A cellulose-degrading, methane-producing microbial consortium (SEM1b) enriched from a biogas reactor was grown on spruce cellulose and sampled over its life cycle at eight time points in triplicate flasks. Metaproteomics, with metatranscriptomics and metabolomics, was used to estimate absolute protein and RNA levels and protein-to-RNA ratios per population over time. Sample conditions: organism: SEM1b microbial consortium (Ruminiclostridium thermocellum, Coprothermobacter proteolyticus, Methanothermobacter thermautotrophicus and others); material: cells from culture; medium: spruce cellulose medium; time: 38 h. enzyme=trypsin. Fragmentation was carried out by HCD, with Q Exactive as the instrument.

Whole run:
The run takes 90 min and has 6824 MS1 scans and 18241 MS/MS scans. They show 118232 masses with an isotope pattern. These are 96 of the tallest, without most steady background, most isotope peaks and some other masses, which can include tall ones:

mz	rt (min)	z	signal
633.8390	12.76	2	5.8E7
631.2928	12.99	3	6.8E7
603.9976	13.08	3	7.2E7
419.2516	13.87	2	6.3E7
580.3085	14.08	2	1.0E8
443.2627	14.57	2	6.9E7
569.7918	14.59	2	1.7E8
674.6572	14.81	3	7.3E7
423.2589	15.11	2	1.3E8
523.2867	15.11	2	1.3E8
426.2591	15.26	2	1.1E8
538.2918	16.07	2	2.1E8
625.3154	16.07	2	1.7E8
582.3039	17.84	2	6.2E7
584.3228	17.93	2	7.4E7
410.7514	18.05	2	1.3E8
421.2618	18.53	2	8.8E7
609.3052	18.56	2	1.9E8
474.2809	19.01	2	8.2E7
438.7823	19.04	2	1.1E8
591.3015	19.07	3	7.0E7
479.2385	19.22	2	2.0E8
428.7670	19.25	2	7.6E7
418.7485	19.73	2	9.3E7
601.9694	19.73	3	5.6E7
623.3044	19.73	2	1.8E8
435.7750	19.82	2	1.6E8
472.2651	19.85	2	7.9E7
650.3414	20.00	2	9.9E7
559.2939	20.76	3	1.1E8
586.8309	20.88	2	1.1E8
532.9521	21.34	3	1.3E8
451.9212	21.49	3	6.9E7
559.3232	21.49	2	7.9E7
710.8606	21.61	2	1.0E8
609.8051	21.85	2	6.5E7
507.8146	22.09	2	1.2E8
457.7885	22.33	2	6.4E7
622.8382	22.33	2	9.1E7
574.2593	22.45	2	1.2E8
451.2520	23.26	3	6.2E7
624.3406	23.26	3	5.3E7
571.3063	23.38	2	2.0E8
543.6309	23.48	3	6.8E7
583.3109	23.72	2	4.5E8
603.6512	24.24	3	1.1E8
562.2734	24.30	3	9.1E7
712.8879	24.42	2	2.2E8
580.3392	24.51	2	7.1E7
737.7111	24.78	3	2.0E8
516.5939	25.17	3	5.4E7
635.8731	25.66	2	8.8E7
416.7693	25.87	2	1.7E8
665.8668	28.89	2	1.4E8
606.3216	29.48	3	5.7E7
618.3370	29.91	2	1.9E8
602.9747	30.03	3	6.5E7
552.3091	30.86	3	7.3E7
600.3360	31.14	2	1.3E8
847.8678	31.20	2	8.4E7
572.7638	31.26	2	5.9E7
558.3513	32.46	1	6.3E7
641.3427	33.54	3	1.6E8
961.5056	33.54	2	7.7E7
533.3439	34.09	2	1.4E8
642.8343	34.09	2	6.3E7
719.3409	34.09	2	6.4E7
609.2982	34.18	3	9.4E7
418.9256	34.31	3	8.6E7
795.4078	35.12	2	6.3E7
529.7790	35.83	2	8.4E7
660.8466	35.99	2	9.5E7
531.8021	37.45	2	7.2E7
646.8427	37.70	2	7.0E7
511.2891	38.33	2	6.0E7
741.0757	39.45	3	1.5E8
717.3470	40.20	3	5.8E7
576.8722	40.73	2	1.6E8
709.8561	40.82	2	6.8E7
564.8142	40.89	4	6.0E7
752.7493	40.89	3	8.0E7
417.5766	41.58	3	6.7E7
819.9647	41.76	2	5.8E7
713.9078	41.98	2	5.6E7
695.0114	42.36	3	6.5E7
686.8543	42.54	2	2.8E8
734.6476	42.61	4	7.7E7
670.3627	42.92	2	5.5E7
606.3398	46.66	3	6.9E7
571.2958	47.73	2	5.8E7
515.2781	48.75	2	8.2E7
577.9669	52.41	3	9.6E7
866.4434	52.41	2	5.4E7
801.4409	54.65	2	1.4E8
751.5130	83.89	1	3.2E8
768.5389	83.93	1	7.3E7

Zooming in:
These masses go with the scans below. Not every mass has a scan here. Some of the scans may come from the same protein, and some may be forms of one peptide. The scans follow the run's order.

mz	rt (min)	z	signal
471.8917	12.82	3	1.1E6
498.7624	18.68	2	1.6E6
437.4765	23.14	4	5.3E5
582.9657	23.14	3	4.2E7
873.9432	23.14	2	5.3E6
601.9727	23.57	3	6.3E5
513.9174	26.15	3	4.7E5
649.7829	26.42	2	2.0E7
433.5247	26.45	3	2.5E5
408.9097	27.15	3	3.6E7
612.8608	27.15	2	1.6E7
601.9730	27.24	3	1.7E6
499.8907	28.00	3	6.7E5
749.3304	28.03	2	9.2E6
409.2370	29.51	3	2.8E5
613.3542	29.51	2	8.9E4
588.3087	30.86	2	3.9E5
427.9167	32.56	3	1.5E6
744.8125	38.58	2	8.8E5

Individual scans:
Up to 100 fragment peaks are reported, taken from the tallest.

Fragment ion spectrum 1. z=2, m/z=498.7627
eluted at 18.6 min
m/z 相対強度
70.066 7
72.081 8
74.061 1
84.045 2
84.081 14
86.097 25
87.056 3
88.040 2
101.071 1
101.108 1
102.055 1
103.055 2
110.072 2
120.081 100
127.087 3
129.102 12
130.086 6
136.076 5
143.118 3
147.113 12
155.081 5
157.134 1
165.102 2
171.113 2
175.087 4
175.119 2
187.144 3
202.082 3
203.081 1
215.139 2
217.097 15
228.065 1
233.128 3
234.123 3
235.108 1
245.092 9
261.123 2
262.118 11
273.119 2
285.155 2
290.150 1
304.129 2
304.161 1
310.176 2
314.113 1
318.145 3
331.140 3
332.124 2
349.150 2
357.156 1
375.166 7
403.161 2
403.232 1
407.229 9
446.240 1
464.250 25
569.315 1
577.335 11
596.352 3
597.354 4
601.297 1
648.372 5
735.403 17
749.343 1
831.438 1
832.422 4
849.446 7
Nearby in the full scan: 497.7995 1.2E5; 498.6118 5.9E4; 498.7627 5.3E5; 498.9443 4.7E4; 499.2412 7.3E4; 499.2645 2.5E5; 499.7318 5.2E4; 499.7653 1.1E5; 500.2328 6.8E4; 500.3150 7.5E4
What each peak is:
70.066 → immonium P
84.081 → immonium K-NH3
86.097 → immonium L/I
87.056 → immonium N
101.108 → immonium K
120.081 → immonium F
127.087 → internal-GP-CO
129.102 → y1-H2O
130.086 → y1-NH3
136.076 → immonium Y
143.118 → internal-IG-CO
147.113 → y1
155.081 → internal-GP
171.113 → internal-IG
202.082 → internal-NS
233.128 → internal-PY-CO
234.123 → a2
245.092 → b2-NH3
261.123 → internal-PY
262.118 → b2
273.119 → internal-NSA
310.176 → y2
318.145 → internal-GPY
331.140 → b3-H2O
332.124 → b3-NH3
349.150 → b3
403.161 → b4-NH3
407.229 → y3
446.240 → y4-H2O
464.250 → y4
577.335 → y5
648.372 → y6
735.403 → y7
831.438 → y8-H2O
832.422 → y8-NH3
849.446 → y8
Best match: FNSAIGPYK
ID confidence: near certain

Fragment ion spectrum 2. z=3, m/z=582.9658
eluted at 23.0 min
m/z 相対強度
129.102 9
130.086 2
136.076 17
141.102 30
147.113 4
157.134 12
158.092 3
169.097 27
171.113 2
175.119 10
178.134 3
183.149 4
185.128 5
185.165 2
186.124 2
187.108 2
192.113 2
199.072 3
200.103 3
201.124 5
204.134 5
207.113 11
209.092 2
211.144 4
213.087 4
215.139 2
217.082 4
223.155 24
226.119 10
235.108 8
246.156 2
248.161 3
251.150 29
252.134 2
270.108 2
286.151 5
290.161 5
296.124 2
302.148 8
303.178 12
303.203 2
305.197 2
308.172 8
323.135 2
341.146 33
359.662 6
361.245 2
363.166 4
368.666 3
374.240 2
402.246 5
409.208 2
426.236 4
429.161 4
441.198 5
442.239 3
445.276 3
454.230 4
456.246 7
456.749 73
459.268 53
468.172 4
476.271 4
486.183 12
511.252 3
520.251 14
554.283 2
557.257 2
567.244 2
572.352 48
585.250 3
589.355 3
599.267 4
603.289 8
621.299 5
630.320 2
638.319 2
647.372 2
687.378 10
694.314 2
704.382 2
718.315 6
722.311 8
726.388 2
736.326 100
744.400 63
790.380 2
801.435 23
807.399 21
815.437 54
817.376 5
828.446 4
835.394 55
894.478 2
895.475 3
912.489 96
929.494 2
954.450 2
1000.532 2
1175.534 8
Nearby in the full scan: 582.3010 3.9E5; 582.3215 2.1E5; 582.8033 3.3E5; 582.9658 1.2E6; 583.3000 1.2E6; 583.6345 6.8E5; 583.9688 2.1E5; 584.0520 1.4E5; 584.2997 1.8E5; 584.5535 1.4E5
What each peak is:
141.102 → internal-PA-CO
158.092 → y1-NH3
169.097 → internal-PA
171.113 → internal-IG
175.119 → y1
199.072 → internal-DT-H2O
213.087 → internal-PD
217.082 → internal-DT
223.155 → a2
226.119 → internal-PAG
246.156 → y2
251.150 → b2
270.108 → internal-GPD
286.151 → y3-NH3
290.161 → b3-H2O
302.148 → b6-H2O++
303.178 → y3
308.172 → b3
341.146 → internal-PAGD
359.662 → b7-H2O++
368.666 → b7++
402.246 → y4
429.161 → internal-PDTD
442.239 → y5-NH3
454.230 → internal-PAGDI
456.749 → y10++
459.268 → y5
511.252 → internal-PAGDIG
520.251 → b5
572.352 → y6
603.289 → b6-H2O
621.299 → b6
687.378 → y7
718.315 → b7-H2O
726.388 → y8-H2O
736.326 → b7
744.400 → y8
807.399 → a8
815.437 → y9
817.376 → b8-H2O
835.394 → b8
894.478 → y10-H2O
912.489 → y10
1175.534 → b12
Best match: HIGPDTDVPAGDIGVGAR
ID confidence: near certain

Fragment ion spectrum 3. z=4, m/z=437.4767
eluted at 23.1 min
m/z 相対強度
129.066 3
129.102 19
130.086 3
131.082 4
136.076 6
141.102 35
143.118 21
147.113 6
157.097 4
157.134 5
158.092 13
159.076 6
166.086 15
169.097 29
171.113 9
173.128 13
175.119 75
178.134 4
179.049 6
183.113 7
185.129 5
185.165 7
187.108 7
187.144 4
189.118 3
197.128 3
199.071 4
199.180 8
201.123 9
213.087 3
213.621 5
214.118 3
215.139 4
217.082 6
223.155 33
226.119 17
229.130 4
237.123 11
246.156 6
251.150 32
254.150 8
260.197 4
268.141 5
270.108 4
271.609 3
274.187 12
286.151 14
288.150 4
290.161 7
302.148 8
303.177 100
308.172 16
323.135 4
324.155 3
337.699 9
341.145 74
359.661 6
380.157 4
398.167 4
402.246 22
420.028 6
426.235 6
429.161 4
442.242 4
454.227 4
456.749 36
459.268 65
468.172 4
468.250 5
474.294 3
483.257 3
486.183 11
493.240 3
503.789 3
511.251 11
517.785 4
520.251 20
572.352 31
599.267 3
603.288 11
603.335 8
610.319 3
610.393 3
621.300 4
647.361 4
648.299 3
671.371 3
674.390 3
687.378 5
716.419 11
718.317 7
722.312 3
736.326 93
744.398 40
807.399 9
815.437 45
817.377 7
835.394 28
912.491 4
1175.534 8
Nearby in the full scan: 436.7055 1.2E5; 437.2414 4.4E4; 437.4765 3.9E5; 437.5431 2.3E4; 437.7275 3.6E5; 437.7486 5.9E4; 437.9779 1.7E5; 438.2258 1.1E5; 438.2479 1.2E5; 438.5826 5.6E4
The same neutral mass as scan 2, in a different charge state and at about the same time. Recurring here: scan 2's y4, y5, y6, y7, y8, y9, y10 and y10++.
What each peak is:
129.066 → internal-AG
129.102 → internal-GV-CO
141.102 → internal-PA-CO
143.118 → internal-IG-CO
157.097 → internal-GV
158.092 → y1-NH3
169.097 → internal-PA
171.113 → internal-IG
175.119 → y1
197.128 → internal-VP
199.071 → internal-DT-H2O
213.087 → internal-PD
214.118 → internal-GVG
217.082 → internal-DT
223.155 → a2
226.119 → internal-PAG
229.130 → y2-NH3
246.156 → y2
251.150 → b2
270.108 → internal-GPD
286.151 → y3-NH3
290.161 → b3-H2O
302.148 → b6-H2O++
303.177 → y3
308.172 → b3
341.145 → internal-PAGD
359.661 → b7-H2O++
402.246 → y4
429.161 → internal-PDTD
442.242 → y5-NH3
454.227 → internal-PAGDI
456.749 → y10++
459.268 → y5
493.240 → b10-H2O++
511.251 → internal-PAGDIG
520.251 → b5
572.352 → y6
603.288 → b6-H2O
621.300 → b6
687.378 → y7
718.317 → b7-H2O
736.326 → b7
744.398 → y8
807.399 → a8
815.437 → y9
817.377 → b8-H2O
835.394 → b8
912.491 → y10
1175.534 → b12
Best match: HIGPDTDVPAGDIGVGAR
ID confidence: near certain

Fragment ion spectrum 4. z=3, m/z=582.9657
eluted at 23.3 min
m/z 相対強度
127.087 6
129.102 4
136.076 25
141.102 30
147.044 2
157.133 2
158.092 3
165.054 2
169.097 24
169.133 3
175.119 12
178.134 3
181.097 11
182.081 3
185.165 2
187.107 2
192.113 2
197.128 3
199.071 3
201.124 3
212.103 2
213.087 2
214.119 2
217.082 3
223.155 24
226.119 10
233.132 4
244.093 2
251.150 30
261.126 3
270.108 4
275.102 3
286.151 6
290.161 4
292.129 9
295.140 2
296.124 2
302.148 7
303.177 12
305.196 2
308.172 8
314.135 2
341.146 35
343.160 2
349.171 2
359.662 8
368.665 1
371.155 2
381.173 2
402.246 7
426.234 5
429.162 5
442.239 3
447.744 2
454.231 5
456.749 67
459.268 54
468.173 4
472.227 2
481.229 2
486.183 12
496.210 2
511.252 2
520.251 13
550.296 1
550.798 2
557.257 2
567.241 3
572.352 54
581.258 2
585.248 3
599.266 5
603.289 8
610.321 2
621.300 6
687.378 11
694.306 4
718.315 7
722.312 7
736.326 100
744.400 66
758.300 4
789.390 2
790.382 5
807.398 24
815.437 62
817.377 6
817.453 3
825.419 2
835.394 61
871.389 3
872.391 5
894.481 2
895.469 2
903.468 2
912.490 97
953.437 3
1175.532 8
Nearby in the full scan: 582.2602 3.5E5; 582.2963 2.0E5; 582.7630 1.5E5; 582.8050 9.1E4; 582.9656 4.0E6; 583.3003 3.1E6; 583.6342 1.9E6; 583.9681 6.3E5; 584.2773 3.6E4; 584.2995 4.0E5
The same precursor as scan 2 and at about the same time. Recurring here: scan 2's y4, y5, y6, y7, y8, y9, y10 and y10++.
What each peak is:
141.102 → internal-PA-CO
158.092 → y1-NH3
169.097 → internal-PA
169.133 → internal-VP-CO
175.119 → y1
197.128 → internal-VP
199.071 → internal-DT-H2O
213.087 → internal-PD
214.119 → internal-GVG
217.082 → internal-DT
223.155 → a2
226.119 → internal-PAG
244.093 → internal-AGD
251.150 → b2
270.108 → internal-GPD
286.151 → y3-NH3
290.161 → b3-H2O
296.124 → internal-PDT-H2O
302.148 → b6-H2O++
303.177 → y3
308.172 → b3
314.135 → internal-PDT
341.146 → internal-PAGD
343.160 → internal-GDIG
359.662 → b7-H2O++
368.665 → b7++
371.155 → internal-GPDT
402.246 → y4
429.162 → internal-PDTD
442.239 → y5-NH3
447.744 → y10-H2O++
454.231 → internal-PAGDI
456.749 → y10++
459.268 → y5
511.252 → internal-PAGDIG
520.251 → b5
572.352 → y6
603.289 → b6-H2O
621.300 → b6
687.378 → y7
718.315 → b7-H2O
736.326 → b7
744.400 → y8
807.398 → a8
815.437 → y9
817.377 → b8-H2O
835.394 → b8
894.481 → y10-H2O
895.469 → y10-NH3
912.490 → y10
1175.532 → b12
Best match: HIGPDTDVPAGDIGVGAR
ID confidence: near certain

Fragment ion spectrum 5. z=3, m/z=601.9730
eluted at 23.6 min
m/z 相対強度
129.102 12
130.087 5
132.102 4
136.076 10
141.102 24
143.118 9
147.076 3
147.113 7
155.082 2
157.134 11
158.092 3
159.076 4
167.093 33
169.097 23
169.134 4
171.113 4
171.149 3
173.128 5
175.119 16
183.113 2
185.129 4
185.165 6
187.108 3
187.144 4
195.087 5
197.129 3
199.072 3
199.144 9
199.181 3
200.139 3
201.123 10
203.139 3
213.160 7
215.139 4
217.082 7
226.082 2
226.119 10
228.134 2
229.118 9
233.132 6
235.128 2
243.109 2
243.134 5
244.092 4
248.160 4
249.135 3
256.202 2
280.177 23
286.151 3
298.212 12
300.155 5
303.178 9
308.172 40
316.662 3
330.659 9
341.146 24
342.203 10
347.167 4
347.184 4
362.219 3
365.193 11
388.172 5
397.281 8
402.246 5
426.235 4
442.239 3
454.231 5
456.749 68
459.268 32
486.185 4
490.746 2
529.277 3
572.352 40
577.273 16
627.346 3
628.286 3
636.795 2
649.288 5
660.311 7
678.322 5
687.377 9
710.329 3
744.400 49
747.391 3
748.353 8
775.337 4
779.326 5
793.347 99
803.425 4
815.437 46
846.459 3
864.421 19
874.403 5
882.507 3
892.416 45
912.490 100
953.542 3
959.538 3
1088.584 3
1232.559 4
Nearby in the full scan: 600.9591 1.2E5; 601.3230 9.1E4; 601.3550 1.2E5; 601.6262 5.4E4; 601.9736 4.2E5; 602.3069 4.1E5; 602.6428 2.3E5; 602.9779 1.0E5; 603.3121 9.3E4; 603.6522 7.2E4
What each peak is:
141.102 → internal-PA-CO
143.118 → internal-IG-CO
155.082 → internal-GP
158.092 → y1-NH3
167.093 → a1
169.097 → internal-PA
169.134 → internal-VP-CO
171.113 → internal-IG
175.119 → y1
195.087 → b1
197.129 → internal-VP
199.072 → internal-DT-H2O
201.123 → internal-DI-CO
217.082 → internal-DT
226.119 → internal-PAG
228.134 → internal-VGA
229.118 → internal-DI
244.092 → internal-AGD
280.177 → a2
286.151 → y3-NH3
303.178 → y3
308.172 → b2
330.659 → b6-H2O++
341.146 → internal-PAGD
347.184 → b3-H2O
365.193 → b3
388.172 → b7-H2O++
402.246 → y4
442.239 → y5-NH3
454.231 → internal-PAGDI
456.749 → y10++
459.268 → y5
572.352 → y6
577.273 → b5
660.311 → b6-H2O
678.322 → b6
687.377 → y7
744.400 → y8
775.337 → b7-H2O
793.347 → b7
815.437 → y9
864.421 → a8
874.403 → b8-H2O
892.416 → b8
912.490 → y10
1232.559 → b12
Best match: [Carbamidomethyl]-HIGPDTDVPAGDIGVGAR
ID confidence: toss-up
Close rivals: H[Carbamidomethyl]IGPDTDVPAGDIGVGAR [toss-up]
The peaks do not settle the modification site.

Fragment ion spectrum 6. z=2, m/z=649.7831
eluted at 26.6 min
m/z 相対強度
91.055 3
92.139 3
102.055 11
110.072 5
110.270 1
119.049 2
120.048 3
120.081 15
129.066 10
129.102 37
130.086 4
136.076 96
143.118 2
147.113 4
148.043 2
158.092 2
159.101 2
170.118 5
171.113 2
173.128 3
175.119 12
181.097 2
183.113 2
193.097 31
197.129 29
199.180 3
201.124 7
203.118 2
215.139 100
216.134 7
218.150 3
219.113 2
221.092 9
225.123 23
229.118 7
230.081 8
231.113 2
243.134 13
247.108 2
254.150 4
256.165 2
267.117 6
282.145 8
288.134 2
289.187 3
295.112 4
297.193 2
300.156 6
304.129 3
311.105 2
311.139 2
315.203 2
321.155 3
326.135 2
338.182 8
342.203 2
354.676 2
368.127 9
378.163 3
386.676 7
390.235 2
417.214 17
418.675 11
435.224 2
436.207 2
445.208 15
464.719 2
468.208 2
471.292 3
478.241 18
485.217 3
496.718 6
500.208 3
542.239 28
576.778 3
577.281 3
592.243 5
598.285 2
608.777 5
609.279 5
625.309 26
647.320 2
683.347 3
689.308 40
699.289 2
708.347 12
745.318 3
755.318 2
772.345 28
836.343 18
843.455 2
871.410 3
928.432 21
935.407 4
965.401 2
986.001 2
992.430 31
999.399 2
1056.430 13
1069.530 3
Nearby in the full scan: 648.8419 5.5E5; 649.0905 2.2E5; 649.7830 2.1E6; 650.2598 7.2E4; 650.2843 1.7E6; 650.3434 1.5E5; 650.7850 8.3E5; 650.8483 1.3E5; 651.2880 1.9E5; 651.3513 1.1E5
What each peak is:
102.055 → a1
120.081 → immonium F
136.076 → immonium Y
143.118 → internal-IG-CO
158.092 → y1-NH3
171.113 → internal-IG
175.119 → y1
193.097 → internal-GY-CO
215.139 → a2
221.092 → internal-GY
225.123 → b2-H2O
243.134 → b2
267.117 → internal-M[Oxidation]F-CO
282.145 → b3-H2O
295.112 → internal-M[Oxidation]F
300.156 → b3
311.105 → internal-YM[Oxidation]
321.155 → y2-NH3
338.182 → y2
368.127 → internal-GYM[Oxidation]
386.676 → y6-CH4SO++
418.675 → y6++
445.208 → b4-H2O
468.208 → y7-CH4SO++
478.241 → y4-CH4SO
485.217 → y3
500.208 → y7++
542.239 → y4
592.243 → b5-H2O
625.309 → y5-CH4SO
689.308 → y5
772.345 → y6-CH4SO
836.343 → y6
935.407 → y7-CH4SO
992.430 → y8-CH4SO
999.399 → y7
1056.430 → y8
Best match: EIGYM[Oxidation]FGM[Oxidation]YR
ID confidence: near certain

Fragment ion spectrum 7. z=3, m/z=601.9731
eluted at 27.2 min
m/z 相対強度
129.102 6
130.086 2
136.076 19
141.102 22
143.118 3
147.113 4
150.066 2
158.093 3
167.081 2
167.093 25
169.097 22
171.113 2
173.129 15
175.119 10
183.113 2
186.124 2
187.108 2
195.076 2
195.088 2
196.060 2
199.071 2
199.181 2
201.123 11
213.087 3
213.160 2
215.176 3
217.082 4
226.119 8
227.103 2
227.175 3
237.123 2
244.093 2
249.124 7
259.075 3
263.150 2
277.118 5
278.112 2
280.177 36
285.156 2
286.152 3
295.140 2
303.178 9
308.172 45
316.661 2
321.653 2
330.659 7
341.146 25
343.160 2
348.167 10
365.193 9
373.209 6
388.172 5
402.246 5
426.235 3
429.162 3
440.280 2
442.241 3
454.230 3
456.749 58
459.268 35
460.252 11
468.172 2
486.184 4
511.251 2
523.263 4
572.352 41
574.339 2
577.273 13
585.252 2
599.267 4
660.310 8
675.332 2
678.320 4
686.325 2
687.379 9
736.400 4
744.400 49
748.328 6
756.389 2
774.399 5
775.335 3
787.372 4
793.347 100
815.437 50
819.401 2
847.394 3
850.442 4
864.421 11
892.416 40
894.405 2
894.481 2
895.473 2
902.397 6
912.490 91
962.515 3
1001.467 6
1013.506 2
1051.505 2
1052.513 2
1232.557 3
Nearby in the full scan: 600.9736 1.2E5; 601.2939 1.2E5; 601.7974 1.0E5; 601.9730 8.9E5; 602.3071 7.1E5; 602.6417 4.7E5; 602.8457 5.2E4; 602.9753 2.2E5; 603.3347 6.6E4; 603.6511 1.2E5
Against scan 3, the neutral mass is about 57.02 Da heavier. The peaks in common include scan 3's y4, y5, y6, y7, y8, y9, y10 and y10++. Shifted by that mass: that scan's b2 to 308.172, b3 to 365.193, b5 to 577.273, b6 to 678.320, b7 to 793.347.
What each peak is:
141.102 → internal-PA-CO
143.118 → internal-IG-CO
158.093 → y1-NH3
167.093 → a1
169.097 → internal-PA
171.113 → internal-IG
175.119 → y1
195.088 → b1
199.071 → internal-DT-H2O
213.087 → internal-PD
217.082 → internal-DT
226.119 → internal-PAG
244.093 → internal-AGD
280.177 → a2
285.156 → internal-GVGA
286.152 → y3-NH3
303.178 → y3
308.172 → b2
330.659 → b6-H2O++
341.146 → internal-PAGD
343.160 → internal-GDIG
365.193 → b3
388.172 → b7-H2O++
402.246 → y4
429.162 → internal-PDTD
442.241 → y5-NH3
454.230 → internal-PAGDI
456.749 → y10++
459.268 → y5
511.251 → internal-PAGDIG
572.352 → y6
577.273 → b5
660.310 → b6-H2O
678.320 → b6
687.379 → y7
744.400 → y8
775.335 → b7-H2O
793.347 → b7
815.437 → y9
864.421 → a8
892.416 → b8
894.481 → y10-H2O
912.490 → y10
1232.557 → b12
Best match: [Carbamidomethyl]-HIGPDTDVPAGDIGVGAR
ID confidence: toss-up
Close rivals: H[Carbamidomethyl]IGPDTDVPAGDIGVGAR [long shot]
The peaks do not settle the modification site.

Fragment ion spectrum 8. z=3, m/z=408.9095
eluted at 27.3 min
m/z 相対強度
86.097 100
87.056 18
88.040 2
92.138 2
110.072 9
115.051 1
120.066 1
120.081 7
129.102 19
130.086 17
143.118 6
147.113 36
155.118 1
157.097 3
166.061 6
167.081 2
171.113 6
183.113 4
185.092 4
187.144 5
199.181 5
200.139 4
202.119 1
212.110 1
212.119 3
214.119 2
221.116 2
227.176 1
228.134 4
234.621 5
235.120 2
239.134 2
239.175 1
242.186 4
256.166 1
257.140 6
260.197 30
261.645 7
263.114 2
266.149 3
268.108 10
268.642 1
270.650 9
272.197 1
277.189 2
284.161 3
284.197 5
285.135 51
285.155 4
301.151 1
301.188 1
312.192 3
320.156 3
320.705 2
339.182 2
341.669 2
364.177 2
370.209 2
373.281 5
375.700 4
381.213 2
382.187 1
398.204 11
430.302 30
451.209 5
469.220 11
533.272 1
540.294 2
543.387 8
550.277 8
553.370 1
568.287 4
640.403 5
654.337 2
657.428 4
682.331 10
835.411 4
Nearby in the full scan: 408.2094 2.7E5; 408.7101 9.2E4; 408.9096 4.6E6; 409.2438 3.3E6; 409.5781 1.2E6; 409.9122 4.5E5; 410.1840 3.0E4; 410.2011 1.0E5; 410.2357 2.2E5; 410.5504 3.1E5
What each peak is:
86.097 → immonium L/I
87.056 → immonium N
110.072 → immonium H
120.081 → immonium F
129.102 → y1-H2O
130.086 → y1-NH3
143.118 → internal-LG-CO
147.113 → y1
157.097 → internal-PS-CO
167.081 → internal-PS-H2O
171.113 → internal-LG
185.092 → internal-PS
187.144 → y3++
199.181 → internal-II-CO
200.139 → internal-NL-CO
214.119 → internal-VN
227.176 → internal-II
228.134 → internal-NL
235.120 → internal-HP
242.186 → y2-H2O
257.140 → a2
260.197 → y2
266.149 → internal-PSV-H2O
272.197 → y5++
284.161 → internal-PSV
284.197 → internal-LGI
285.135 → b2
285.155 → internal-NLG
301.151 → internal-SVN
320.705 → y6-NH3++
341.669 → b6++
364.177 → b3-H2O
373.281 → y3
382.187 → b3
398.204 → internal-PSVN
430.302 → y4
451.209 → b4-H2O
469.220 → b4
540.294 → a5
543.387 → y5
550.277 → b5-H2O
568.287 → b5
640.403 → y6-NH3
654.337 → a6
657.428 → y6
682.331 → b6
835.411 → b8-NH3
Best match: FHPSVNLGIIK
ID confidence: near certain

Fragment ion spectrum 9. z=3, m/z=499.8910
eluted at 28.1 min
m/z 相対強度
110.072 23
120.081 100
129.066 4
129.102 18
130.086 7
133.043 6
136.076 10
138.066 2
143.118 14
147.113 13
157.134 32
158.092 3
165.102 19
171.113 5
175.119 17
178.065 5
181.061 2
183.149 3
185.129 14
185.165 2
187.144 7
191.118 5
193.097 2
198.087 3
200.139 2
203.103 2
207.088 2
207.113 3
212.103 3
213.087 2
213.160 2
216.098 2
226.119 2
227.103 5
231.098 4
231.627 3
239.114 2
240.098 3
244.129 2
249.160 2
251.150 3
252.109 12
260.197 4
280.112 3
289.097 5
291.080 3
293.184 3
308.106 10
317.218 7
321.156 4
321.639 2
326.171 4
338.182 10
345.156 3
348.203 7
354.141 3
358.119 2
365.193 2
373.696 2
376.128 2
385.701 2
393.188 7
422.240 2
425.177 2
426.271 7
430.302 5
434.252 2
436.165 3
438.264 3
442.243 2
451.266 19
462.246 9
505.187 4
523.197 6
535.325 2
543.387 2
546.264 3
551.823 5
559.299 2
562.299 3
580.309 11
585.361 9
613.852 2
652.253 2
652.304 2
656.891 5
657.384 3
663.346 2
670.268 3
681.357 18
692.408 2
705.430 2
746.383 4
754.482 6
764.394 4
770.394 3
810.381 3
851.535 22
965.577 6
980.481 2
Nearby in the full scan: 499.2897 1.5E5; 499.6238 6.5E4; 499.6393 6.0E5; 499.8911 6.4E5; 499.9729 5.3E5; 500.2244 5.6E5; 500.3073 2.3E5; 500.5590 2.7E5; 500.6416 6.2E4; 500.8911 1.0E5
What each peak is:
120.081 → immonium F
133.043 → immonium C(cam)
136.076 → immonium Y
158.092 → y1-NH3
175.119 → y1
280.112 → a2
308.106 → b2
321.156 → y2-NH3
338.182 → y2
358.119 → internal-C[Carbamidomethyl]QS-H2O
376.128 → internal-C[Carbamidomethyl]QS
436.165 → b3
451.266 → y3
505.187 → b4-H2O
523.197 → b4
562.299 → y4-H2O
580.309 → y4
652.253 → b5-H2O
663.346 → y5-H2O
670.268 → b5
681.357 → y5
764.394 → y6-CH4SO
810.381 → y6-H2O
Best match: FC[Carbamidomethyl]QSFM[Oxidation]TELYR
ID confidence: near certain

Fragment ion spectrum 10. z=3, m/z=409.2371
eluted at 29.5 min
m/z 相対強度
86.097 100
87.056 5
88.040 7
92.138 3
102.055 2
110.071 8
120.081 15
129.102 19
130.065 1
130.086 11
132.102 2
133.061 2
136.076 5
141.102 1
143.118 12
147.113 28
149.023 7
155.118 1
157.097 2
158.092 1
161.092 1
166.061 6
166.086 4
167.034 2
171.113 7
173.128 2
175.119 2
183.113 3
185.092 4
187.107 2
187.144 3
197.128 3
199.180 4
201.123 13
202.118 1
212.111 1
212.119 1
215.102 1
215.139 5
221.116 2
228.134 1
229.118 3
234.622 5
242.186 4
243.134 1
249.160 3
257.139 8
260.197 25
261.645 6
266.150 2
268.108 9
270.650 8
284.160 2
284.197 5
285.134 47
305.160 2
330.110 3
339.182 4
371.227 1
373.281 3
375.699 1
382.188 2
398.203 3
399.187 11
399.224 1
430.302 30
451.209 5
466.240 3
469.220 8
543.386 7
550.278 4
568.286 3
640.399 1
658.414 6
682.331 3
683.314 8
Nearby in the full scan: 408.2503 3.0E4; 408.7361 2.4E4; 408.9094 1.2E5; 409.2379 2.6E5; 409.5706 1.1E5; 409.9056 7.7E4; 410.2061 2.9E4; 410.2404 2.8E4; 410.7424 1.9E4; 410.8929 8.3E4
Relative to scan 8, this peptide measures about 0.98 Da heavier. Shared peaks include scan 8's b4, b5, y1, y2, y3, y3++, y4 and y5. Moved by the same mass: scan 8's b6 to 683.314, y6 to 658.414.
What each peak is:
86.097 → immonium L/I
110.071 → immonium H
120.081 → immonium F
129.102 → y1-H2O
130.086 → y1-NH3
143.118 → internal-LG-CO
147.113 → y1
157.097 → internal-PS-CO
171.113 → internal-LG
185.092 → internal-PS
187.107 → internal-SV
187.144 → y3++
201.123 → internal-N[Deamidated]L-CO
215.102 → internal-VN[Deamidated]
229.118 → internal-N[Deamidated]L
242.186 → y2-H2O
257.139 → a2
260.197 → y2
266.150 → internal-PSV-H2O
284.160 → internal-PSV
284.197 → internal-LGI
285.134 → b2
373.281 → y3
382.188 → b3
399.187 → internal-PSVN[Deamidated]
399.224 → internal-N[Deamidated]LGI
430.302 → y4
451.209 → b4-H2O
469.220 → b4
543.386 → y5
550.278 → b5-H2O
568.286 → b5
658.414 → y6
683.314 → b6
Best match: FHPSVN[Deamidated]LGIIK
ID confidence: near certain

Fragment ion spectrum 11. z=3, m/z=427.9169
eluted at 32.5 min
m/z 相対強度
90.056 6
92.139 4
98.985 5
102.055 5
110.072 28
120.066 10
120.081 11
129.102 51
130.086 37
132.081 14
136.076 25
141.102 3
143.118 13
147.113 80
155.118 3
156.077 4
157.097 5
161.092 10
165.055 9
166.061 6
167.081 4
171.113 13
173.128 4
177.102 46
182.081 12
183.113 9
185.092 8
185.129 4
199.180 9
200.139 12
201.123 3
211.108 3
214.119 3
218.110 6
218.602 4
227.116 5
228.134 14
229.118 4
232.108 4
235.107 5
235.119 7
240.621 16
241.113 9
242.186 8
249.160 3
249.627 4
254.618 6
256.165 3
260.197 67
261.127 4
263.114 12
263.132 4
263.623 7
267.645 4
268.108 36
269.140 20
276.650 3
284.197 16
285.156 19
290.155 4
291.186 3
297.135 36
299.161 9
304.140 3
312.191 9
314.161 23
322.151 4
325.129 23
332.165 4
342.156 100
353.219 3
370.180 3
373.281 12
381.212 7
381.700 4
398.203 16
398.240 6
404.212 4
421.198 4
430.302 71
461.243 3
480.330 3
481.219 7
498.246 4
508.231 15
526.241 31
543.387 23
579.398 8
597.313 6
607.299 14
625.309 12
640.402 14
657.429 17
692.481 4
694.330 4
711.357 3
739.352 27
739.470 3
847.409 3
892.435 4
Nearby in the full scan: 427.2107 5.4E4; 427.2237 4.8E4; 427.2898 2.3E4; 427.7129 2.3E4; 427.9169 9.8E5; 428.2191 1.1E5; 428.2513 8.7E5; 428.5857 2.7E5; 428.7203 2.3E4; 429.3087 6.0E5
Relative to scan 8, this peptide measures about 57.02 Da heavier. The peaks in common include that scan's y1, y2, y3, y4, y5 and y6. Moved by the same mass, divided by the ion's charge: that scan's b2 to 342.156, b4 to 526.241, b5 to 625.309, b6 to 739.352, b6++ to 370.180.
What each peak is:
110.072 → immonium H
120.081 → immonium F
129.102 → y1-H2O
130.086 → y1-NH3
143.118 → internal-LG-CO
147.113 → y1
157.097 → internal-PS-CO
167.081 → internal-PS-H2O
171.113 → internal-LG
177.102 → a1
185.092 → internal-PS
200.139 → internal-NL-CO
214.119 → internal-VN
228.134 → internal-NL
235.119 → internal-HP
242.186 → y2-H2O
254.618 → b4-H2O++
260.197 → y2
263.623 → b4++
284.197 → internal-LGI
285.156 → internal-NLG
304.140 → internal-HPS-H2O
314.161 → a2
322.151 → internal-HPS
342.156 → b2
370.180 → b6++
373.281 → y3
398.203 → internal-PSVN
398.240 → internal-NLGI
421.198 → b3-H2O
430.302 → y4
498.246 → a4
508.231 → b4-H2O
526.241 → b4
543.387 → y5
597.313 → a5
607.299 → b5-H2O
625.309 → b5
640.402 → y6-NH3
657.429 → y6
711.357 → a6
739.352 → b6
739.470 → y7-NH3
892.435 → b8-NH3
Best match: [Carbamidomethyl]-FHPSVNLGIIK
ID confidence: likely
Close rivals: FH[Carbamidomethyl]PSVNLGIIK [long shot]
The peaks do not settle the modification site.

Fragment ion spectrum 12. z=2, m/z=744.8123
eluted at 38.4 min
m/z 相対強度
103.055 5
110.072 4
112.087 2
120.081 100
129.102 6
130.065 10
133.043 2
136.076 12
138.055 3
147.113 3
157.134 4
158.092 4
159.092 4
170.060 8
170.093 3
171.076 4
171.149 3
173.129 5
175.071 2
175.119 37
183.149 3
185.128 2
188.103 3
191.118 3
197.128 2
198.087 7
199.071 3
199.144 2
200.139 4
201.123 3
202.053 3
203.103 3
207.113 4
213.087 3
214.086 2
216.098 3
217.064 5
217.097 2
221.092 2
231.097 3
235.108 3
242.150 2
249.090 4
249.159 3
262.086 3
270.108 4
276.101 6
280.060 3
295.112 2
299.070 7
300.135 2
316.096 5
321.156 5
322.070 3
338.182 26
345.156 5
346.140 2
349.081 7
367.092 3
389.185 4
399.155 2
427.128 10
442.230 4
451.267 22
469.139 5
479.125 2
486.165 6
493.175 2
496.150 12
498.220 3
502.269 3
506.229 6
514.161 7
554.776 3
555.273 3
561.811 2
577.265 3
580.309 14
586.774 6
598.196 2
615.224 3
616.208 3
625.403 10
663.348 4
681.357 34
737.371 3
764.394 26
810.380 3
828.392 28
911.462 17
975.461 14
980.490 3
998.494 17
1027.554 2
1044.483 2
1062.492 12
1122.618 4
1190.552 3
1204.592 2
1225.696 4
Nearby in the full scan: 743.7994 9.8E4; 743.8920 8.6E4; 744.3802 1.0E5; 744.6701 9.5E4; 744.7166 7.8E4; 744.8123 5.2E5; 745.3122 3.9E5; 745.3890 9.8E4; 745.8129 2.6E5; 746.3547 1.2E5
Relative to scan 9, the neutral mass is about 9.04 Da lighter. Shared peaks include scan 9's y1, y2, y3, y4 and y5. Shifted by that mass: scan 9's b2 to 299.070, b3 to 427.128, b4 to 514.161.
What each peak is:
112.087 → immonium R-NH3
120.081 → immonium F
136.076 → immonium Y
158.092 → y1-NH3
175.119 → y1
188.103 → internal-QS-CO
198.087 → internal-QS-H2O
203.103 → internal-TE-CO
207.113 → internal-SF-CO
213.087 → internal-TE-H2O
216.098 → internal-QS
217.097 → internal-SF-H2O
231.097 → internal-TE
235.108 → internal-SF
249.090 → internal-M[Oxidation]T
280.060 → internal-C[Trioxidation]Q
295.112 → internal-FM[Oxidation]
299.070 → b2
321.156 → y2-NH3
338.182 → y2
349.081 → internal-C[Trioxidation]QS-H2O
367.092 → internal-C[Trioxidation]QS
427.128 → b3
451.267 → y3
486.165 → a4
496.150 → b4-H2O
514.161 → b4
580.309 → y4
586.774 → y9-H2O++
663.348 → y5-H2O
681.357 → y5
764.394 → y6-CH4SO
810.380 → y6-H2O
828.392 → y6
911.462 → y7-CH4SO
975.461 → y7
998.494 → y8-CH4SO
1044.483 → y8-H2O
1062.492 → y8
1190.552 → y9
Best match: FC[Trioxidation]QSFM[Oxidation]TELYR
ID confidence: very likely

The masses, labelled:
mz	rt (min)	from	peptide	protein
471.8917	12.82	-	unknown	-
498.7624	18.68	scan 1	FNSAIGPYK	Glutamate dehydrogenase (A3DCD3)
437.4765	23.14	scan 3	HIGPDTDVPAGDIGVGAR	Glutamate dehydrogenase (A3DCD3)
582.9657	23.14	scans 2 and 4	HIGPDTDVPAGDIGVGAR	Glutamate dehydrogenase (A3DCD3)
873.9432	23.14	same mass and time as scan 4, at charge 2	HIGPDTDVPAGDIGVGAR	Glutamate dehydrogenase (A3DCD3)
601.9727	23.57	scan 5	[Carbamidomethyl]-HIGPDTDVPAGDIGVGAR (site uncertain)	Glutamate dehydrogenase (A3DCD3)
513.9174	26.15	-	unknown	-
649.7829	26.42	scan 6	EIGYM[Oxidation]FGM[Oxidation]YR	Glutamate dehydrogenase (A3DCD3)
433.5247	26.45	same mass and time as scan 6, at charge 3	EIGYM[Oxidation]FGM[Oxidation]YR	Glutamate dehydrogenase (A3DCD3)
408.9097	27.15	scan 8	FHPSVNLGIIK	Glutamate dehydrogenase (A3DCD3)
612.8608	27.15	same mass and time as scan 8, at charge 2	FHPSVNLGIIK	Glutamate dehydrogenase (A3DCD3)
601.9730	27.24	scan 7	[Carbamidomethyl]-HIGPDTDVPAGDIGVGAR (site uncertain)	Glutamate dehydrogenase (A3DCD3)
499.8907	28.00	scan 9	FC[Carbamidomethyl]QSFM[Oxidation]TELYR	Glutamate dehydrogenase (A3DCD3)
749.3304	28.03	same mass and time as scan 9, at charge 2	FC[Carbamidomethyl]QSFM[Oxidation]TELYR	Glutamate dehydrogenase (A3DCD3)
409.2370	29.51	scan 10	FHPSVN[Deamidated]LGIIK	Glutamate dehydrogenase (A3DCD3)
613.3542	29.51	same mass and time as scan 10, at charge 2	FHPSVN[Deamidated]LGIIK	Glutamate dehydrogenase (A3DCD3)
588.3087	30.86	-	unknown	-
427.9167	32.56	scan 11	[Carbamidomethyl]-FHPSVNLGIIK (uncertain)	Glutamate dehydrogenase (A3DCD3), if the peptide is right
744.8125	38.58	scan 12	FC[Trioxidation]QSFM[Oxidation]TELYR	Glutamate dehydrogenase (A3DCD3)

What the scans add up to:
- Scans 1, 2, 3, 4, 5, 6, 7, 8, 9, 10 and 12: 5 peptides of Glutamate dehydrogenase (Cthe_0374, A3DCD3, Acetivibrio thermocellus). These scans cover residues 81-89, 94-104 and 143-181 of its 444 residues. Scan 11 may belong here too.